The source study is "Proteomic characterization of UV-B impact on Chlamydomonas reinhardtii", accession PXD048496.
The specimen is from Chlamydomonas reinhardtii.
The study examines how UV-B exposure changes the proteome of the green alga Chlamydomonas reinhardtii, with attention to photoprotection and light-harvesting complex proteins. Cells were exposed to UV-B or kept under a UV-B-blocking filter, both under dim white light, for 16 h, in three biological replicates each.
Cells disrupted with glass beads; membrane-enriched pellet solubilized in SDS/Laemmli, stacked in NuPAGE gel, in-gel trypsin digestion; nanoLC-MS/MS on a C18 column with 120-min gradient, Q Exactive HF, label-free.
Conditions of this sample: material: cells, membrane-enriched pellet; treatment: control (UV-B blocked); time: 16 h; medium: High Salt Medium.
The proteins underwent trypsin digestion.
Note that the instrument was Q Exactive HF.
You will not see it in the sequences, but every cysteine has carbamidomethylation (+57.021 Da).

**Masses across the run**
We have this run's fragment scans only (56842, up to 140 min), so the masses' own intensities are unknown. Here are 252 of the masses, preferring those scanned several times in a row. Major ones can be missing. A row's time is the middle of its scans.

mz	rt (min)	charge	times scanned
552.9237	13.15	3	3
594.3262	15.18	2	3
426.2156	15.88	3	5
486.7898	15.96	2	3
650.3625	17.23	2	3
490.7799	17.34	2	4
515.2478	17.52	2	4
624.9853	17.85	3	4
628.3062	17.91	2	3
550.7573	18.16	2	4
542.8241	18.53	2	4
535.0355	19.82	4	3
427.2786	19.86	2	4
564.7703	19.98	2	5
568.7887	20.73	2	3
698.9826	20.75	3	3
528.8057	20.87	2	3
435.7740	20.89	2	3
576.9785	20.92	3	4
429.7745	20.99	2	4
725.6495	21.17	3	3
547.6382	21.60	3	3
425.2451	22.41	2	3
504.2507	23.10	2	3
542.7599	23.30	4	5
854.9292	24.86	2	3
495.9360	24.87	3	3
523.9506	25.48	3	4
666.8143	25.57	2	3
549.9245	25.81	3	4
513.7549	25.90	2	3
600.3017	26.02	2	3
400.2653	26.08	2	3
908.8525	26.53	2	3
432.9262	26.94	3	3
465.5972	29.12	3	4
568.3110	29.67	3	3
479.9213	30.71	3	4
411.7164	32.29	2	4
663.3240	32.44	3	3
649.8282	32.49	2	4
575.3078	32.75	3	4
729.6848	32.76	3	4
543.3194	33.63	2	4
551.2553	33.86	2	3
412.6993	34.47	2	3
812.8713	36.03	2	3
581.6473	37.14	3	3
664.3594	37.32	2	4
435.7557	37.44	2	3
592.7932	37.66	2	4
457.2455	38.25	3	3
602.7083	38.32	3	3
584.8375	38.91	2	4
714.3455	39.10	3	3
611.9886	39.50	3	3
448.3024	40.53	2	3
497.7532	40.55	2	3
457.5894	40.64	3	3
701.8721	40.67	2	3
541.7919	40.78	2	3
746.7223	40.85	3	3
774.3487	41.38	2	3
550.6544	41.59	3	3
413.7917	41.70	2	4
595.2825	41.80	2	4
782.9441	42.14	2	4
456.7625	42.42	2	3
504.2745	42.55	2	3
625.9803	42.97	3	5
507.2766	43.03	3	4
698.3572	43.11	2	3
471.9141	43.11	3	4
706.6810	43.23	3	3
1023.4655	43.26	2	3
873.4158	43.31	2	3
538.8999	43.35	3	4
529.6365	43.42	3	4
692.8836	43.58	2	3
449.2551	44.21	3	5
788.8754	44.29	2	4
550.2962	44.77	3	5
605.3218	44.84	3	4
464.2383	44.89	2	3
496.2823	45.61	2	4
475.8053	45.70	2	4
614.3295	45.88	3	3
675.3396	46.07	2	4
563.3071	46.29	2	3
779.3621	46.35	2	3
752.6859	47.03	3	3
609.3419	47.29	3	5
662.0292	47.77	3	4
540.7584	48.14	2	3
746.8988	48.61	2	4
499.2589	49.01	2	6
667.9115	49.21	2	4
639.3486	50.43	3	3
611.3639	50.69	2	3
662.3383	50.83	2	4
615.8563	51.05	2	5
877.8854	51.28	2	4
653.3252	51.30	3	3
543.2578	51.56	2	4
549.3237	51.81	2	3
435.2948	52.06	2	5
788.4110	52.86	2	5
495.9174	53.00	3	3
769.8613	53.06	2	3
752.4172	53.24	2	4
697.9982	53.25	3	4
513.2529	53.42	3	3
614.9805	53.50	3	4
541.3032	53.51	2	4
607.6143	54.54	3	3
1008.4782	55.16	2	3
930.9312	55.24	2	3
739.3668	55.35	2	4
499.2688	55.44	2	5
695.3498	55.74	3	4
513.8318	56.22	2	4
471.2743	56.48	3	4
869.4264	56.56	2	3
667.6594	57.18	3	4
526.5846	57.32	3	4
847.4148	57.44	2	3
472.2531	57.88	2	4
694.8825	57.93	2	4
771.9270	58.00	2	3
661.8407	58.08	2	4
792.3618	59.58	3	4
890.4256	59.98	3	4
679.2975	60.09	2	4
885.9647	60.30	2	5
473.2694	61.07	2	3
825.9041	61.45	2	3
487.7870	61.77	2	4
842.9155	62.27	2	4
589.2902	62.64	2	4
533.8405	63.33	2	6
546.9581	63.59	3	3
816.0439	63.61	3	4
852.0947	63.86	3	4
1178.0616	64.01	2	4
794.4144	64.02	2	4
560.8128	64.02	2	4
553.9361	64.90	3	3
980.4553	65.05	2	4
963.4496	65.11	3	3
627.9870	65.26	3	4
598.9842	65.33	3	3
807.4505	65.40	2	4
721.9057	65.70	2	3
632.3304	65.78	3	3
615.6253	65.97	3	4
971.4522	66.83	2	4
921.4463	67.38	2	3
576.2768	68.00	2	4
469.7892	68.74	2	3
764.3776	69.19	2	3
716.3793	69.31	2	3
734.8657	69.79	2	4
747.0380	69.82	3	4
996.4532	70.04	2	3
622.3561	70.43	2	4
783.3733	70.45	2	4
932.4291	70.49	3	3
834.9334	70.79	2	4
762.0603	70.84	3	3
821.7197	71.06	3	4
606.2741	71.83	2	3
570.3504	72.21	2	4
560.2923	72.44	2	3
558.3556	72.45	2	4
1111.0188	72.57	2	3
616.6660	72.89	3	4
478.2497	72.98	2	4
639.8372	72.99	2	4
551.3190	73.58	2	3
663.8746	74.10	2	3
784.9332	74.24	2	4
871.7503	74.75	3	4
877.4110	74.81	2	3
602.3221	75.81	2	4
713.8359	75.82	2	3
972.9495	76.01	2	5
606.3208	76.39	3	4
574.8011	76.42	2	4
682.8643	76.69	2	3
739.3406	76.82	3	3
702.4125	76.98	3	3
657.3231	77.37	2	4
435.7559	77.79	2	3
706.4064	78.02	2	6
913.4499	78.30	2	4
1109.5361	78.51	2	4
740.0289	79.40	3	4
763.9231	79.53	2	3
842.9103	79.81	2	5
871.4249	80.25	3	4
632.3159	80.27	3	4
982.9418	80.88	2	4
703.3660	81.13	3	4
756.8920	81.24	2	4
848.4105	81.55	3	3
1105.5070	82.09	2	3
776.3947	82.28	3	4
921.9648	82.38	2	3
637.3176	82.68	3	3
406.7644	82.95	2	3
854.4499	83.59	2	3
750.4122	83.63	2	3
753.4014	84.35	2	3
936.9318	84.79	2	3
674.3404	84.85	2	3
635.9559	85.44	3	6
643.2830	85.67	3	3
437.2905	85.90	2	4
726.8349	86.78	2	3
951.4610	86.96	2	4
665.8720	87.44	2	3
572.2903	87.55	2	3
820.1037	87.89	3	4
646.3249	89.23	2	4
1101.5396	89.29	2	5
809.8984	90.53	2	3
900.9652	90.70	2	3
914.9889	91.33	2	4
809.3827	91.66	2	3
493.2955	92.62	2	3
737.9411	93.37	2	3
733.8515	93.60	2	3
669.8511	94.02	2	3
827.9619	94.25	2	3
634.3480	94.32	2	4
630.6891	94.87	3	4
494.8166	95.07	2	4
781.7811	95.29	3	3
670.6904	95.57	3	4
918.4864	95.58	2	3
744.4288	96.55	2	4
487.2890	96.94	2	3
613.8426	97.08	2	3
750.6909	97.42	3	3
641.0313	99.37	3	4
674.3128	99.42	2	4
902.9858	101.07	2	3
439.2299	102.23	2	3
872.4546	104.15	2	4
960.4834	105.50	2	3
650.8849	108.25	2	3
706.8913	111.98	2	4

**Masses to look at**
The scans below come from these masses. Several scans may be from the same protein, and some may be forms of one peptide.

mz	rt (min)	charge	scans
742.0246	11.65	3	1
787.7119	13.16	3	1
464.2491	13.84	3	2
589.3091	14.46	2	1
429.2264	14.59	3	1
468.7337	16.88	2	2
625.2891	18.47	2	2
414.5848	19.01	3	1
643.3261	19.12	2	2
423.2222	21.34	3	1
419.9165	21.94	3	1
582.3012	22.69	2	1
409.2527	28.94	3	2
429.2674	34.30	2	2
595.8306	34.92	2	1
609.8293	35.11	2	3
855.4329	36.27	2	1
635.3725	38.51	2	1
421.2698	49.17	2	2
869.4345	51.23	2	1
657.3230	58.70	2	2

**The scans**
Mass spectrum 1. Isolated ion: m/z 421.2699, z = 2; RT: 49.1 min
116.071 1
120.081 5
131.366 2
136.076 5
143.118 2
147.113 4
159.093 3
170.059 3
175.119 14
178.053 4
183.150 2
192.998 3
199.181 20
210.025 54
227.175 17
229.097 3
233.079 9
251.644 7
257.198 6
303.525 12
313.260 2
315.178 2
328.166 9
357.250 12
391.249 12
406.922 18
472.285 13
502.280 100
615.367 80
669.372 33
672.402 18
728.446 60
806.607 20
Fragment ions: [(175.119, "y1 +R"), (502.280, "y4 +PMV"), (251.644, "y4^2+"), (615.367, "y5 +L"), (728.446, "y6 +L"), (227.175, "b2 +LL"), (199.181, "a2"), (328.166, "internal-PMV")]
Match: LLLPMVR
Match confidence: probable
Source protein: GYF domain-containing protein (CHLRE_17g727100v5, A8J6R5)

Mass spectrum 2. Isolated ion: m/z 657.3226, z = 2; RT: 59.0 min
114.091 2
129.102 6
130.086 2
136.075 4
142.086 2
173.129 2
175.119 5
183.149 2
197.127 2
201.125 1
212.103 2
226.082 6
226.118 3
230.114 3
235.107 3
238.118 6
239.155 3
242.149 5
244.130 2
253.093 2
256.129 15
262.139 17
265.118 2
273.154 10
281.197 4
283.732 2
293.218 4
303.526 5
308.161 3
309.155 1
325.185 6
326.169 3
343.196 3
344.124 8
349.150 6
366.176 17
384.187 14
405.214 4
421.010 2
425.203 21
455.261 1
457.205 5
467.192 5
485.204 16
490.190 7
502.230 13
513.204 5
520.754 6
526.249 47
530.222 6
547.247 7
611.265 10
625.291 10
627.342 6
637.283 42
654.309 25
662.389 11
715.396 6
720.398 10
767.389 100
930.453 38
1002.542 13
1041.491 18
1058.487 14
Fragment ions: [(262.139, "y2 +DK"), (425.203, "y3 +Y"), (526.249, "y4 +T"), (654.309, "y5 +Q"), (767.389, "y6 +L"), (930.453, "y7 +Y"), (142.086, "b1 +[+27.9949]-L"), (256.129, "b2 +N"), (384.187, "b3 +Q"), (547.247, "b4 +Y"), (129.102, "y1-H2O"), (130.086, "y1-NH3"), (244.130, "y2-H2O"), (637.283, "y5-NH3"), (1041.491, "y8-NH3"), (520.754, "y8-H2O^2+"), (238.118, "b2-H2O"), (366.176, "b3-H2O"), (530.222, "b4-NH3"), (114.091, "a1"), (212.103, "internal-QT-H2O"), (230.114, "internal-QT"), (242.149, "internal-LQ"), (265.118, "internal-TY"), (325.185, "internal-LQT-H2O"), (343.196, "internal-LQT"), (405.214, "internal-QYL"), (136.075, "Imm-Y")]
Match: [+27.9949]-LNQYLQTYDK
Match confidence: probable
Source protein: 60S acidic ribosomal protein P0 (CHLRE_12g520500v5, A8J5Z0)

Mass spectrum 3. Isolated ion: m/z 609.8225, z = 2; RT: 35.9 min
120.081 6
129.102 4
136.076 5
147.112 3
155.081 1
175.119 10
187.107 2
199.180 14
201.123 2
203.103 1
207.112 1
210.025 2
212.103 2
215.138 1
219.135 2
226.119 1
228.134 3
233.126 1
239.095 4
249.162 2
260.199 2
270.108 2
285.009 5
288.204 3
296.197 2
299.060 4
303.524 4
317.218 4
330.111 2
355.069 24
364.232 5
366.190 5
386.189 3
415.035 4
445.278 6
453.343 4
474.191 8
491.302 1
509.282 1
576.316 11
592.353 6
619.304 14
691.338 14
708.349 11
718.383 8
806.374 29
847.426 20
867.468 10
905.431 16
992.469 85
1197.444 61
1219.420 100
Fragment ions: [(147.112, "y1 +K"), (260.199, "y2 +I"), (317.218, "y3 +G"), (445.278, "y5 +GA"), (576.316, "y6 +M"), (691.338, "y7 +D"), (806.374, "y8 +D"), (905.431, "y9 +V"), (992.469, "y10 +S"), (129.102, "y1-H2O"), (296.197, "b3-H2O"), (199.180, "a2")]
Match: IISVDDMGAGIK
Match confidence: secure
Source protein: Pyruvate kinase (CHLRE_06g280950v5, A0A2K3DPM5)

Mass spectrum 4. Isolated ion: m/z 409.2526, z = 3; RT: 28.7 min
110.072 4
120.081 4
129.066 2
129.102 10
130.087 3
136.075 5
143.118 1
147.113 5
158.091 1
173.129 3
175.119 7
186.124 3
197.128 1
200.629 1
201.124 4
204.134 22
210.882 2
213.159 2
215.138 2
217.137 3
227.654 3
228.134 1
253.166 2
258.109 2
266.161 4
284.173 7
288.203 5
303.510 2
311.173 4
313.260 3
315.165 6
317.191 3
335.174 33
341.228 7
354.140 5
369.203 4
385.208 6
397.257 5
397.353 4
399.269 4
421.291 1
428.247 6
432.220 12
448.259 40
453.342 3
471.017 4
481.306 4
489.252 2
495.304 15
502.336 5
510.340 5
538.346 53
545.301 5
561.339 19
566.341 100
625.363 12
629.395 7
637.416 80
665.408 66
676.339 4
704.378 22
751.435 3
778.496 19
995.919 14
Fragment ions: [(147.113, "y1 +K"), (204.134, "y2 +G"), (335.174, "y3 +M"), (448.259, "y4 +L"), (561.339, "y5 +I"), (341.228, "b3 +ALR"), (495.304, "b5 +PG"), (566.341, "b6 +A"), (665.408, "b7 +V"), (778.496, "b8 +I"), (129.102, "y1-H2O"), (130.087, "y1-NH3"), (186.124, "y2-H2O"), (538.346, "a6"), (637.416, "a7"), (129.066, "internal-GA"), (213.159, "internal-VI"), (228.134, "internal-GAV")]
Match: ALRPGAVILMGK
Match confidence: secure
Source protein: 60S acidic ribosomal protein P0 (CHLRE_12g520500v5, A8J5Z0)

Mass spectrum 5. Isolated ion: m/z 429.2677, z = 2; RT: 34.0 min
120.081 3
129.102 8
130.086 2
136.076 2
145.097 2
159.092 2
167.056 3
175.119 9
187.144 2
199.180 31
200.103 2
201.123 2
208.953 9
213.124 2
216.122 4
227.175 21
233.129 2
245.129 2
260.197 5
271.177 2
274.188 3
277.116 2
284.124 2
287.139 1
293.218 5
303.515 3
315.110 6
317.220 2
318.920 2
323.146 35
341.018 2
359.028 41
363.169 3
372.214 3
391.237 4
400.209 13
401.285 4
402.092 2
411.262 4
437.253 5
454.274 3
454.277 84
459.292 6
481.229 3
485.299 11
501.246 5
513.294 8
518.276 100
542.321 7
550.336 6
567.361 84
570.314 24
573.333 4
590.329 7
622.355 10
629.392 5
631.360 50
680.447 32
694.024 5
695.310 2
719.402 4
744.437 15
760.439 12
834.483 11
Against scan 1, the neutral mass is about 16.00 Da heavier. Recurring here: that scan's b2 and y1. Shifted by that mass: that scan's y4 to 518.276, y5 to 631.360, y6 to 744.437.
Fragment ions: [(175.119, "y1 +R"), (274.188, "y2 +V"), (518.276, "y4 +PM[+15.9949]"), (631.360, "y5 +L"), (744.437, "y6 +L"), (227.175, "b2 +LL"), (454.277, "y4-CH4SO"), (501.246, "y4-NH3"), (567.361, "y5-CH4SO"), (680.447, "y6-CH4SO"), (199.180, "a2")]
Match: LLLPM[+15.9949]VR
Match confidence: secure
Source protein: GYF domain-containing protein (CHLRE_17g727100v5, A8J6R5)
Likely interfering peptide: RWGLGPYAQIK, charge 3, m/z 430.24; its peaks: y2 260.197, b3 400.209, y4 459.292, b4 513.294, b5 570.314, y5 622.355

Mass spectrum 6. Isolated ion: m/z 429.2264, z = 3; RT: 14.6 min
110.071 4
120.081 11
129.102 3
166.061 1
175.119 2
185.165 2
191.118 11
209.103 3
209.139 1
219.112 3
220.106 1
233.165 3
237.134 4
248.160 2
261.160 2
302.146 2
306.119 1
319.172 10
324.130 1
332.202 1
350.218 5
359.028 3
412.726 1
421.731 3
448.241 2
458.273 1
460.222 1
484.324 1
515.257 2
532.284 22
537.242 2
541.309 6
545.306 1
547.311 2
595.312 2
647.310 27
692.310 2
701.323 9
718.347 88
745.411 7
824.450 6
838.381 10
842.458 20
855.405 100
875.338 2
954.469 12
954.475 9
Fragment ions: [(175.119, "y1 +R"), (319.172, "y3 +GS"), (532.284, "y5 +NV"), (647.310, "y6 +D"), (718.347, "y7 +A"), (855.405, "y8 +H"), (954.475, "y9 +V"), (219.112, "b2 +AF"), (302.146, "y3-NH3"), (515.257, "y5-NH3"), (701.323, "y7-NH3"), (838.381, "y8-NH3"), (191.118, "a2"), (209.103, "internal-HA"), (209.139, "internal-VH-CO"), (233.165, "internal-FI-CO"), (237.134, "internal-VH"), (261.160, "internal-FI"), (324.130, "internal-HAD"), (350.218, "internal-IVH"), (110.071, "Imm-H"), (120.081, "Imm-F")]
Match: AFIVHADNVGSR
Match confidence: secure
Source protein: 60S acidic ribosomal protein P0 (CHLRE_12g520500v5, A8J5Z0)

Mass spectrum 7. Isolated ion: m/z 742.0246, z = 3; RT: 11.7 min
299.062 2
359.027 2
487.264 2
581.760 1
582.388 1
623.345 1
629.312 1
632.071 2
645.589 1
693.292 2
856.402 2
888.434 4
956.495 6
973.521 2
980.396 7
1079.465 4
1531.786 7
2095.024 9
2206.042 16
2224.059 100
Fragment ions: [(973.521, "y9"), (487.264, "y9^2+"), (1531.786, "y15"), (888.434, "y17^2+ +ED"), (2095.024, "y19 +YR"), (693.292, "b5"), (980.396, "b8 +TGE"), (1079.465, "b9 +V"), (956.495, "y9-NH3"), (581.760, "b10-H2O^2+"), (2224.059, "precursor")]
Match: EYREDTGEVTAPGASQTTRR
Match confidence: probable
Source protein: Lipid desaturase domain-containing protein (CHLRE_16g673001v5, A0A2K3CVL1)

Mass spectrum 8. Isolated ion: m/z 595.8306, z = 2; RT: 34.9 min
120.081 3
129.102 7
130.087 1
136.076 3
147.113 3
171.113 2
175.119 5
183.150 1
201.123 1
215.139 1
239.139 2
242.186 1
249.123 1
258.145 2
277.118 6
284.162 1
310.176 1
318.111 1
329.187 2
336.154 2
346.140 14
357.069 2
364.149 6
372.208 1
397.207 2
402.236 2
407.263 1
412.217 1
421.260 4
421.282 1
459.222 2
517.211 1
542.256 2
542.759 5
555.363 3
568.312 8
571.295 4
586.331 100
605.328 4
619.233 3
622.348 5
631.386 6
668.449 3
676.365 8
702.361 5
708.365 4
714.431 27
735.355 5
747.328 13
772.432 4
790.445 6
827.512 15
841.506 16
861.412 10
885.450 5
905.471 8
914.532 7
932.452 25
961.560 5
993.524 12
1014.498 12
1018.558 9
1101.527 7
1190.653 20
Fragment ions: [(175.119, "y1 +R"), (586.331, "y5"), (714.431, "y6 +K"), (827.512, "y7 +L"), (914.532, "y8 +S"), (277.118, "b2 +[+27.9949]-TF"), (364.149, "b3 +S"), (605.328, "b5 +LK"), (568.312, "y5-H2O"), (346.140, "b3-H2O"), (459.222, "b4-H2O"), (249.123, "a2"), (336.154, "a3"), (1190.653, "precursor"), (201.123, "internal-SL"), (242.186, "internal-LK"), (412.217, "internal-PSLN"), (120.081, "Imm-F")]
Match: [+27.9949]-TFSLKPSLNR
Match confidence: probable
Source protein: GYF domain-containing protein (CHLRE_17g727100v5, A8J6R5)

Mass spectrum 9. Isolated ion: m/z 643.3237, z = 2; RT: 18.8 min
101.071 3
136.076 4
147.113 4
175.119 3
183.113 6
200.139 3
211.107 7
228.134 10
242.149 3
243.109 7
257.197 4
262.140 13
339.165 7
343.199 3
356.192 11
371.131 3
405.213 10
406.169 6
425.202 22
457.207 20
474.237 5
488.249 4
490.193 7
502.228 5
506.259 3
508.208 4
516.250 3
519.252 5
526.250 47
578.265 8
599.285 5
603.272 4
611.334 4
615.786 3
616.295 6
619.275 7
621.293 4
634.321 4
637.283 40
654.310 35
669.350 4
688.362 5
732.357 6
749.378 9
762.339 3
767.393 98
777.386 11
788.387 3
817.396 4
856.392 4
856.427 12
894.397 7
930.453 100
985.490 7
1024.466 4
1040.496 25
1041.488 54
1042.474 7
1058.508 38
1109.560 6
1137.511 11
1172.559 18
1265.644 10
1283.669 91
Against scan 2, this peptide measures about 28.00 Da lighter. The peaks in common include that scan's y2, y3, y4, y5, y6 and y7. Shifted by that mass: scan 2's b2 to 228.134, b3 to 356.192, b4 to 519.252.
Fragment ions: [(147.113, "y1 +K"), (262.140, "y2 +D"), (425.202, "y3 +Y"), (526.250, "y4 +T"), (654.310, "y5 +Q"), (767.393, "y6 +L"), (930.453, "y7 +Y"), (1058.508, "y8 +Q"), (1172.559, "y9 +N"), (228.134, "b2 +LN"), (356.192, "b3 +Q"), (519.252, "b4 +Y"), (637.283, "y5-NH3"), (749.378, "y6-H2O"), (1040.496, "y8-H2O"), (1041.488, "y8-NH3"), (578.265, "y9-NH3^2+"), (211.107, "b2-NH3"), (339.165, "b3-NH3"), (502.228, "b4-NH3"), (200.139, "a2"), (634.321, "precursor-H2O^2+"), (242.149, "internal-LQ"), (243.109, "internal-NQ"), (343.199, "internal-LQT"), (405.213, "internal-QYL"), (406.169, "internal-NQY"), (506.259, "internal-YLQT"), (101.071, "Imm-Q"), (136.076, "Imm-Y")]
Match: LNQYLQTYDK
Match confidence: secure
Source protein: 60S acidic ribosomal protein P0 (CHLRE_12g520500v5, A8J5Z0)

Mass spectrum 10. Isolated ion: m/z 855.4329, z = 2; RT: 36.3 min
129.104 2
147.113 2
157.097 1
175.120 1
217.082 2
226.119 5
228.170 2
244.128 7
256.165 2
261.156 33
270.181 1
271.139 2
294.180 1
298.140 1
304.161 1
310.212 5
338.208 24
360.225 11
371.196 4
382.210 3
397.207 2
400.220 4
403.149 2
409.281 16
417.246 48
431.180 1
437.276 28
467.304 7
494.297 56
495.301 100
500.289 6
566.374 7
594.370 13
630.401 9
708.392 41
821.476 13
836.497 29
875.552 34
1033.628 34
Fragment ions: [(147.113, "y1 +K"), (397.207, "y3 +YS"), (708.392, "y6 +PIT"), (821.476, "y7 +L"), (217.082, "b2 +TD"), (431.180, "b4 +VD"), (129.104, "y1-H2O"), (298.140, "b3-H2O")]
Match: TDVDASSNVLPITYSK
Match confidence: probable
Source protein: Pyruvate kinase (CHLRE_06g280950v5, A0A2K3DPM5)

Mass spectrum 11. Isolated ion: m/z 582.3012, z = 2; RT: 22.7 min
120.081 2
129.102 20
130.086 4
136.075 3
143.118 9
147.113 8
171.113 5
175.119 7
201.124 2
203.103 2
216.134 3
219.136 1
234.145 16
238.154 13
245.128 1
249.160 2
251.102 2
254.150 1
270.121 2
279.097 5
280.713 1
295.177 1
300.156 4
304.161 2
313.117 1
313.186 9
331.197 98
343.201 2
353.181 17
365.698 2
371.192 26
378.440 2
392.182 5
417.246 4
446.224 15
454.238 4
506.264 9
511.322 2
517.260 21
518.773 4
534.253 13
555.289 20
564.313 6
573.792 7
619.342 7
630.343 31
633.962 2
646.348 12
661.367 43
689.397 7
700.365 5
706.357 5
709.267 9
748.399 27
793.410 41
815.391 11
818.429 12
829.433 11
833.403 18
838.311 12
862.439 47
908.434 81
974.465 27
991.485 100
Fragment ions: [(147.113, "y1 +K"), (234.145, "y2 +S"), (331.197, "y3 +P"), (446.224, "y4 +D"), (517.260, "y5 +A"), (630.343, "y6 +L"), (793.410, "y7 +Y"), (908.434, "y8 +D"), (518.773, "y9^2+ +K"), (371.192, "b3 +[+27.9949]-VKD"), (534.253, "b4 +Y"), (833.403, "b7 +LAD"), (129.102, "y1-H2O"), (130.086, "y1-NH3"), (216.134, "y2-H2O"), (313.186, "y3-H2O"), (238.154, "b2-H2O"), (353.181, "b3-H2O"), (700.365, "b6-H2O"), (815.391, "b7-H2O"), (343.201, "a3"), (506.264, "a4"), (573.792, "precursor-NH3^2+"), (251.102, "internal-DY-CO"), (279.097, "internal-DY"), (300.156, "internal-LAD"), (392.182, "internal-DYL"), (136.075, "Imm-Y")]
Match: [+27.9949]-VKDYLADPSK
Match confidence: probable
Source protein: 60S acidic ribosomal protein P0 (CHLRE_12g520500v5, A8J5Z0)

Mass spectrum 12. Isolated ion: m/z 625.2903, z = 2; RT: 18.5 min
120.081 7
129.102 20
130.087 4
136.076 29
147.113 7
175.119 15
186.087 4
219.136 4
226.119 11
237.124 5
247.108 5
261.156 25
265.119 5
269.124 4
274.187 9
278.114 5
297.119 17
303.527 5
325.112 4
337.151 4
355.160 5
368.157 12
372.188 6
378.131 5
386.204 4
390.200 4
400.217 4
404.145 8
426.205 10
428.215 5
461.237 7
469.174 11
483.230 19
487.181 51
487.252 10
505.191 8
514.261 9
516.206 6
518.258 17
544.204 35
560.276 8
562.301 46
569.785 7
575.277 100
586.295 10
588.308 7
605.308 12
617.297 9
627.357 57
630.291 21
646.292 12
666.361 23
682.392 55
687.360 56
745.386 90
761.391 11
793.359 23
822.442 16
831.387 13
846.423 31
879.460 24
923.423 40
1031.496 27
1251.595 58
Fragment ions: [(147.113, "y1 +K"), (261.156, "y2 +N"), (390.200, "y3 +E"), (461.237, "y4 +A"), (518.258, "y5 +G"), (575.277, "y6 +G"), (745.386, "y8 +GL"), (846.423, "y9 +T"), (404.145, "b3 +[-17.0265]-QEY"), (505.191, "b4 +T"), (129.102, "y1-H2O"), (130.087, "y1-NH3"), (372.188, "y3-H2O"), (487.181, "b4-H2O"), (544.204, "b5-H2O"), (186.087, "internal-GGA"), (136.076, "Imm-Y")]
Match: [-17.0265]-QEYTGLGGAENK
Match confidence: secure
Source protein: Lipid desaturase domain-containing protein (CHLRE_16g673001v5, A0A2K3CVL1)

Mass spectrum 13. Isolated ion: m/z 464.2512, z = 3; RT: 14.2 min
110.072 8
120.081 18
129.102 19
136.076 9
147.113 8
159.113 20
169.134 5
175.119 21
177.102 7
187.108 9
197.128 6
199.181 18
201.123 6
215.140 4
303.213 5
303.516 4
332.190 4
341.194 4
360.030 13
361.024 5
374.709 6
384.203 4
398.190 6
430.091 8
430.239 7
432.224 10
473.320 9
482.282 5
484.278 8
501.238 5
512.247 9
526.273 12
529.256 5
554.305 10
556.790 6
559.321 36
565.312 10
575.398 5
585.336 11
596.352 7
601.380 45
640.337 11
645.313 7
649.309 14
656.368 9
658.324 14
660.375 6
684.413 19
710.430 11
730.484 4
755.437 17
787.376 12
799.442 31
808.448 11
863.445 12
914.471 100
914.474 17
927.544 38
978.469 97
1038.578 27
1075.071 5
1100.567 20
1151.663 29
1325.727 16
Fragment ions: [(175.119, "y1 +R"), (303.213, "y2 +K"), (473.320, "y4 +GI"), (601.380, "y6 +GA"), (374.709, "y7^2+ +M[+15.9949]"), (863.445, "y8 +D"), (432.224, "y8^2+"), (978.469, "y9 +D"), (684.413, "y7-CH4SO"), (799.442, "y8-CH4SO"), (914.471, "y9-CH4SO"), (1100.567, "y11-CH4SO"), (199.181, "a2")]
Match: IISVDDM[+15.9949]GAGIKR
Match confidence: secure
Source protein: Pyruvate kinase (CHLRE_06g280950v5, A0A2K3DPM5)

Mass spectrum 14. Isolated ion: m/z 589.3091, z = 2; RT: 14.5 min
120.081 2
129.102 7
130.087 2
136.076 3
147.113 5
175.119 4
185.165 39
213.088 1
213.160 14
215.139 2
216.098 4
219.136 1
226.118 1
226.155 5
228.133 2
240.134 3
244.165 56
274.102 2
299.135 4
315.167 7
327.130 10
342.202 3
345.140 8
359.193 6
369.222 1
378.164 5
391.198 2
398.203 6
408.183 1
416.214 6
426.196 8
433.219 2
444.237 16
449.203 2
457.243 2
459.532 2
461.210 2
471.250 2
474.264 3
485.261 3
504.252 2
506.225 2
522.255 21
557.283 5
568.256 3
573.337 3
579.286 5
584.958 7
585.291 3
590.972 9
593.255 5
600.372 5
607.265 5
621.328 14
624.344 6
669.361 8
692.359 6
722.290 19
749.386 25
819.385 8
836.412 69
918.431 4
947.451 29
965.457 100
Fragment ions: [(147.113, "y1 +K"), (244.165, "y2 +P"), (359.193, "y3 +D"), (522.255, "y4 +Y"), (621.328, "y5 +V"), (692.359, "y6 +A"), (749.386, "y7 +G"), (836.412, "y8 +S"), (965.457, "y9 +E"), (213.160, "b2 +VI"), (342.202, "b3 +E"), (129.102, "y1-H2O"), (130.087, "y1-NH3"), (226.155, "y2-H2O"), (819.385, "y8-NH3"), (947.451, "y9-H2O"), (185.165, "a2"), (213.088, "internal-DP"), (216.098, "internal-SGA"), (228.133, "internal-GAV"), (274.102, "internal-ESG"), (315.167, "internal-SGAV"), (345.140, "internal-ESGA"), (378.164, "internal-VYD"), (391.198, "internal-GAVY"), (449.203, "internal-AVYD"), (136.076, "Imm-Y")]
Match: VIESGAVYDPK
Match confidence: secure
Source protein: 60S acidic ribosomal protein P0 (CHLRE_12g520500v5, A8J5Z0)

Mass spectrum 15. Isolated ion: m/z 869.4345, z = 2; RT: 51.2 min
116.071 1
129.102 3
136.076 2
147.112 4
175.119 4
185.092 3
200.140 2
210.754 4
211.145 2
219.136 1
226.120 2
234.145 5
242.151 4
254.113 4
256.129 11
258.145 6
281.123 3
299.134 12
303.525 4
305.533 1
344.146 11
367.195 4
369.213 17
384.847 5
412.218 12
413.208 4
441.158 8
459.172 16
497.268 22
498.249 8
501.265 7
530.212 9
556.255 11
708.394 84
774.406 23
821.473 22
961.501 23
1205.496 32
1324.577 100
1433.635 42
Against scan 10, this peptide measures about 28.00 Da heavier. Recurring here: scan 10's y1, y6 and y7. Moved by the same mass: scan 10's b4 to 459.172.
Fragment ions: [(147.112, "y1 +K"), (234.145, "y2 +S"), (498.249, "y4 +TY"), (708.394, "y6 +PI"), (821.473, "y7 +L"), (344.146, "b3 +[+27.9949]-TDV"), (459.172, "b4 +D"), (530.212, "b5 +A"), (129.102, "y1-H2O"), (441.158, "b4-H2O"), (136.076, "Imm-Y")]
Match: [+27.9949]-TDVDASSNVLPITYSK
Match confidence: probable
Source protein: Pyruvate kinase (CHLRE_06g280950v5, A0A2K3DPM5)

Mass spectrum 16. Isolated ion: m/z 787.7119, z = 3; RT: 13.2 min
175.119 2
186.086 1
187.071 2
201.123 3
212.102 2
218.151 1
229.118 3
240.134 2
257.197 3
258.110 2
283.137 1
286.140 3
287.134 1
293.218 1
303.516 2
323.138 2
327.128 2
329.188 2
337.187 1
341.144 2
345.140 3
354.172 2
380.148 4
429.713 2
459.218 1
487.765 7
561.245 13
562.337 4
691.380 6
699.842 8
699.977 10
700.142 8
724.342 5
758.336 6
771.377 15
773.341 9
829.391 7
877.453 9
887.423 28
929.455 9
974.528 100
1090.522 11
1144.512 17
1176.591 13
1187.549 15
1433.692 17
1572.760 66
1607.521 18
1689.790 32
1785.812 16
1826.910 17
Fragment ions: [(562.337, "y5"), (691.380, "y6 +E"), (974.528, "y9 +PSV"), (487.765, "y9^2+"), (1176.591, "y11 +SD"), (1433.692, "y14 +GEA"), (1689.790, "y18"), (229.118, "b2 +VE"), (286.140, "b3 +G"), (337.187, "y6-H2O^2+"), (201.123, "a2"), (186.086, "internal-GGA"), (258.110, "internal-EGA"), (345.140, "internal-GATD")]
Match: VEGATDVGGAAGEASDPSVETTGRK
Match confidence: probable
Source protein: Uncharacterized protein (CHLRE_16g670617v5, A8JBE3)

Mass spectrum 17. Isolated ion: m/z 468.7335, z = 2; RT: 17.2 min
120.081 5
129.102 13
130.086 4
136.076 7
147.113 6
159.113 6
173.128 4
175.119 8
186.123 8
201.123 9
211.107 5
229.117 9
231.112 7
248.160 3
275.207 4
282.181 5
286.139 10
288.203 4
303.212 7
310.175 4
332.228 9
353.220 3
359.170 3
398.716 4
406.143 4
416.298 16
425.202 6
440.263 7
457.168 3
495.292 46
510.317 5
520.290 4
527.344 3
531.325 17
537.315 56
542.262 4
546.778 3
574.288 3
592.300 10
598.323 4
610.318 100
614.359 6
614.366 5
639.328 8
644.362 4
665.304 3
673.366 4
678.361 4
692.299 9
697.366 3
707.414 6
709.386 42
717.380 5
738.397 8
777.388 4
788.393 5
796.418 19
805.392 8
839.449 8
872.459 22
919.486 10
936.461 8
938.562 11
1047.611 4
Fragment ions: [(147.113, "y1 +K"), (303.212, "y2 +R"), (416.298, "y3 +I"), (531.325, "y4 +D"), (678.361, "y5 +M[+15.9949]"), (406.143, "b3 +[-17.0265]-QFM[+15.9949]"), (129.102, "y1-H2O"), (130.086, "y1-NH3"), (614.359, "y5-CH4SO"), (457.168, "b4-CH4SO"), (231.112, "a2"), (936.461, "precursor"), (120.081, "Imm-F")]
Match: [-17.0265]-QFM[+15.9949]DIRK
Match confidence: probable
Source protein: 60S acidic ribosomal protein P0 (CHLRE_12g520500v5, A8J5Z0)

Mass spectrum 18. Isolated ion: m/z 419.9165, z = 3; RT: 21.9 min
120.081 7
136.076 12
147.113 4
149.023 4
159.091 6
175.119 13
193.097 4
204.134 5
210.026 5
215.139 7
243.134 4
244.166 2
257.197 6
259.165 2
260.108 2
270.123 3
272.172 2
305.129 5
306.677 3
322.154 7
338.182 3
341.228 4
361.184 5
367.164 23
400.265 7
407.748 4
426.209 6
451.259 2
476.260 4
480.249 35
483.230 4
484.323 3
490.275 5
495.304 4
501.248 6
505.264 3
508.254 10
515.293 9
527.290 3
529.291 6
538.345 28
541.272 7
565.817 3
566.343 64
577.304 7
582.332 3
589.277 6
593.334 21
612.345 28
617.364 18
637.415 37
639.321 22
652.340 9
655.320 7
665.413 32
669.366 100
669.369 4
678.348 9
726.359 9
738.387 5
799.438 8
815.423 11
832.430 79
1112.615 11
Against scan 4, the neutral mass is about 31.99 Da heavier. Shared peaks include that scan's b3, b5, b6, b7, y1 and y2. Moved by the same mass: that scan's y3 to 367.164, y4 to 480.249, y5 to 593.334.
Fragment ions: [(147.113, "y1 +K"), (204.134, "y2 +G"), (367.164, "y3 +M[+31.9898]"), (480.249, "y4 +L"), (593.334, "y5 +I"), (341.228, "b3 +ALR"), (495.304, "b5 +PG"), (566.343, "b6 +A"), (665.413, "b7 +V"), (538.345, "a6"), (637.415, "a7")]
Match: ALRPGAVILM[+31.9898]GK
Match confidence: probable
Source protein: 60S acidic ribosomal protein P0 (CHLRE_12g520500v5, A8J5Z0)

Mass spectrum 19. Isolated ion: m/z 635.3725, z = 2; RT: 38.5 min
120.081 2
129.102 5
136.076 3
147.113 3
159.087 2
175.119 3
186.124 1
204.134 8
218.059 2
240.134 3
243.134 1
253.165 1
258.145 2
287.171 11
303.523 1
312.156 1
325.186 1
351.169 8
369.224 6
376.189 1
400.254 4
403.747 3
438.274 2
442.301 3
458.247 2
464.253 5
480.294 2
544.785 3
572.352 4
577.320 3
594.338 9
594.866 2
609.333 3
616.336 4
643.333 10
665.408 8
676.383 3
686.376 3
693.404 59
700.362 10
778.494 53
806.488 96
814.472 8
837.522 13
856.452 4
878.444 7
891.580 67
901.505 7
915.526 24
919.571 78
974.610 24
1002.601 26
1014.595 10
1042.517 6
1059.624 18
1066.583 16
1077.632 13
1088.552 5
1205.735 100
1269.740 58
Fragment ions: [(147.113, "y1 +K"), (204.134, "y2 +G"), (351.169, "y3 +M[+15.9949]"), (464.253, "y4 +L"), (369.224, "b3 +[+27.9949]-ALR"), (594.338, "b6 +PGA"), (693.404, "b7 +V"), (806.488, "b8 +I"), (403.747, "b8^2+"), (919.571, "b9 +L"), (129.102, "y1-H2O"), (186.124, "y2-H2O"), (287.171, "y3-CH4SO"), (400.254, "y4-CH4SO"), (837.522, "y9-CH4SO"), (676.383, "b7-NH3"), (1059.624, "b11-CH4SO"), (665.408, "a7"), (778.494, "a8"), (891.580, "a9"), (1269.740, "precursor"), (325.186, "internal-PGAV"), (438.274, "internal-PGAVI")]
Match: [+27.9949]-ALRPGAVILM[+15.9949]GK
Match confidence: favoured
Source protein: 60S acidic ribosomal protein P0 (CHLRE_12g520500v5, A8J5Z0), if the peptide is right

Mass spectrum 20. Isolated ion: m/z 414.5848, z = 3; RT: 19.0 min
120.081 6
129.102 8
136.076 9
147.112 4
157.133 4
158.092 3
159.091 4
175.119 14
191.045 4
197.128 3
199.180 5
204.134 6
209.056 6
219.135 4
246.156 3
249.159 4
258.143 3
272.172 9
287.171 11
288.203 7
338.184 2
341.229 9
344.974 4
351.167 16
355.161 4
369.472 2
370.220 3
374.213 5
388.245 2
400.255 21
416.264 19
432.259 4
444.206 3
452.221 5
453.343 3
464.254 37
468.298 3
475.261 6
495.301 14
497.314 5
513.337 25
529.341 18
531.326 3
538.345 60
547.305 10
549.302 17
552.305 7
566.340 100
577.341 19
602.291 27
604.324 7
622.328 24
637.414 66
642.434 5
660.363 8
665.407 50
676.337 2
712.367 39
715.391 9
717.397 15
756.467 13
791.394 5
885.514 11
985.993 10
Compared with scan 4, the neutral mass is about 16.00 Da heavier. Shared peaks include scan 4's b3, b5, b6, b7, y1 and y2. Shifted by that mass: scan 4's y3 to 351.167, y4 to 464.254, y5 to 577.341.
Fragment ions: [(147.112, "y1 +K"), (204.134, "y2 +G"), (351.167, "y3 +M[+15.9949]"), (464.254, "y4 +L"), (577.341, "y5 +I"), (341.229, "b3 +ALR"), (495.301, "b5 +PG"), (566.340, "b6 +A"), (665.407, "b7 +V"), (129.102, "y1-H2O"), (287.171, "y3-CH4SO"), (400.255, "y4-CH4SO"), (513.337, "y5-CH4SO"), (157.133, "a2"), (538.345, "a6"), (637.414, "a7"), (374.213, "internal-ILM[+15.9949]")]
Match: ALRPGAVILM[+15.9949]GK
Match confidence: secure
Source protein: 60S acidic ribosomal protein P0 (CHLRE_12g520500v5, A8J5Z0)

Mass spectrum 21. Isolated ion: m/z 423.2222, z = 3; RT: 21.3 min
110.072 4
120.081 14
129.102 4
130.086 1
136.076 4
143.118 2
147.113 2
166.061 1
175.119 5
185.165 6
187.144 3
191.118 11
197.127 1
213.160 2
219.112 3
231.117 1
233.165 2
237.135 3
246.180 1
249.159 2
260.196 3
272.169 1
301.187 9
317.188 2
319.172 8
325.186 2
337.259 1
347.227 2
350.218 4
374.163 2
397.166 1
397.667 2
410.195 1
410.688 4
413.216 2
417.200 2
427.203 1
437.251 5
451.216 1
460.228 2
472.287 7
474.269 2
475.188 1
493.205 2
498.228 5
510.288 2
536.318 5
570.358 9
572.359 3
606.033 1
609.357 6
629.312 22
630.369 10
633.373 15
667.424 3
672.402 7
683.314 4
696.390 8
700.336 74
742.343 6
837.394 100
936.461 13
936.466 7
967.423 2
Against scan 6, the neutral mass is about 18.01 Da lighter. Recurring here: that scan's b2, y1 and y3. Moved by the same mass: scan 6's y7 to 700.336, y8 to 837.394, y9 to 936.466.
Fragment ions: [(175.119, "y1 +R"), (319.172, "y3 +GS"), (700.336, "y7"), (837.394, "y8 +H"), (936.466, "y9 +V"), (219.112, "b2 +AF"), (683.314, "y7-NH3"), (410.195, "y8-H2O^2+"), (410.688, "y8-NH3^2+"), (460.228, "y9-NH3^2+"), (417.200, "b8-NH3^2+"), (191.118, "a2"), (185.165, "internal-IV-CO"), (213.160, "internal-IV"), (237.135, "internal-VH"), (350.218, "internal-IVH"), (110.072, "Imm-H"), (120.081, "Imm-F")]
Match: AFIVHAD[-18.0106]NVGSR
Match confidence: probable
Source protein: 60S acidic ribosomal protein P0 (CHLRE_12g520500v5, A8J5Z0)

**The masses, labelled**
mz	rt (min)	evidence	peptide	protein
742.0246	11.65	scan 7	EYREDTGEVTAPGASQTTRR	Lipid desaturase domain-containing protein (A0A2K3CVL1)
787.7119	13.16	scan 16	VEGATDVGGAAGEASDPSVETTGRK	Uncharacterized protein (A8JBE3)
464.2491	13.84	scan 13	IISVDDM[+15.9949]GAGIKR	Pyruvate kinase (A0A2K3DPM5)
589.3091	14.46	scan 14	VIESGAVYDPK	60S acidic ribosomal protein P0 (A8J5Z0)
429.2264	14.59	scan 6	AFIVHADNVGSR	60S acidic ribosomal protein P0 (A8J5Z0)
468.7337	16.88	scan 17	[-17.0265]-QFM[+15.9949]DIRK	60S acidic ribosomal protein P0 (A8J5Z0)
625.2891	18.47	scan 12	[-17.0265]-QEYTGLGGAENK	Lipid desaturase domain-containing protein (A0A2K3CVL1)
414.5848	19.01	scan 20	ALRPGAVILM[+15.9949]GK	60S acidic ribosomal protein P0 (A8J5Z0)
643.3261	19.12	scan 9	LNQYLQTYDK	60S acidic ribosomal protein P0 (A8J5Z0)
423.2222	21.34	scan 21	AFIVHAD[-18.0106]NVGSR	60S acidic ribosomal protein P0 (A8J5Z0)
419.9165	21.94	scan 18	ALRPGAVILM[+31.9898]GK	60S acidic ribosomal protein P0 (A8J5Z0)
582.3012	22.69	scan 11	[+27.9949]-VKDYLADPSK	60S acidic ribosomal protein P0 (A8J5Z0)
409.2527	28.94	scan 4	ALRPGAVILMGK	60S acidic ribosomal protein P0 (A8J5Z0)
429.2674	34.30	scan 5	LLLPM[+15.9949]VR	GYF domain-containing protein (A8J6R5)
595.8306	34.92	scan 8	[+27.9949]-TFSLKPSLNR	GYF domain-containing protein (A8J6R5)
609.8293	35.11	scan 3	IISVDDMGAGIK	Pyruvate kinase (A0A2K3DPM5)
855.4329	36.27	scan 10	TDVDASSNVLPITYSK	Pyruvate kinase (A0A2K3DPM5)
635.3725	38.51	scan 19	[+27.9949]-ALRPGAVILM[+15.9949]GK (uncertain)	60S acidic ribosomal protein P0 (A8J5Z0), if the peptide is right
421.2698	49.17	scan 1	LLLPMVR	GYF domain-containing protein (A8J6R5)
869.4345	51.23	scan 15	[+27.9949]-TDVDASSNVLPITYSK	Pyruvate kinase (A0A2K3DPM5)
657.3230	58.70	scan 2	[+27.9949]-LNQYLQTYDK	60S acidic ribosomal protein P0 (A8J5Z0)

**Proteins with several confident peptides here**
- Scans 1, 5 and 8: 2 peptides of GYF domain-containing protein (CHLRE_17g727100v5, A8J6R5). These scans cover residues 194-200 and 213-222 of its 244 residues.
- Scans 2, 4, 6, 9, 11, 14, 17, 18, 20 and 21: 6 peptides of 60S acidic ribosomal protein P0 (CHLRE_12g520500v5, A8J5Z0). These scans cover residues 18-58, 200-210 and 273-282 of its 320 residues. Scan 19 may belong here too.
- Scans 3, 10, 13 and 15: 3 peptides of Pyruvate kinase (CHLRE_06g280950v5, A0A2K3DPM5). These scans cover residues 130-145 and 643-655 of its 732 residues.
- Scans 7 and 12: 2 peptides of Lipid desaturase domain-containing protein (CHLRE_16g673001v5, A0A2K3CVL1). These scans cover residues 43-62 and 93-104 of its 444 residues.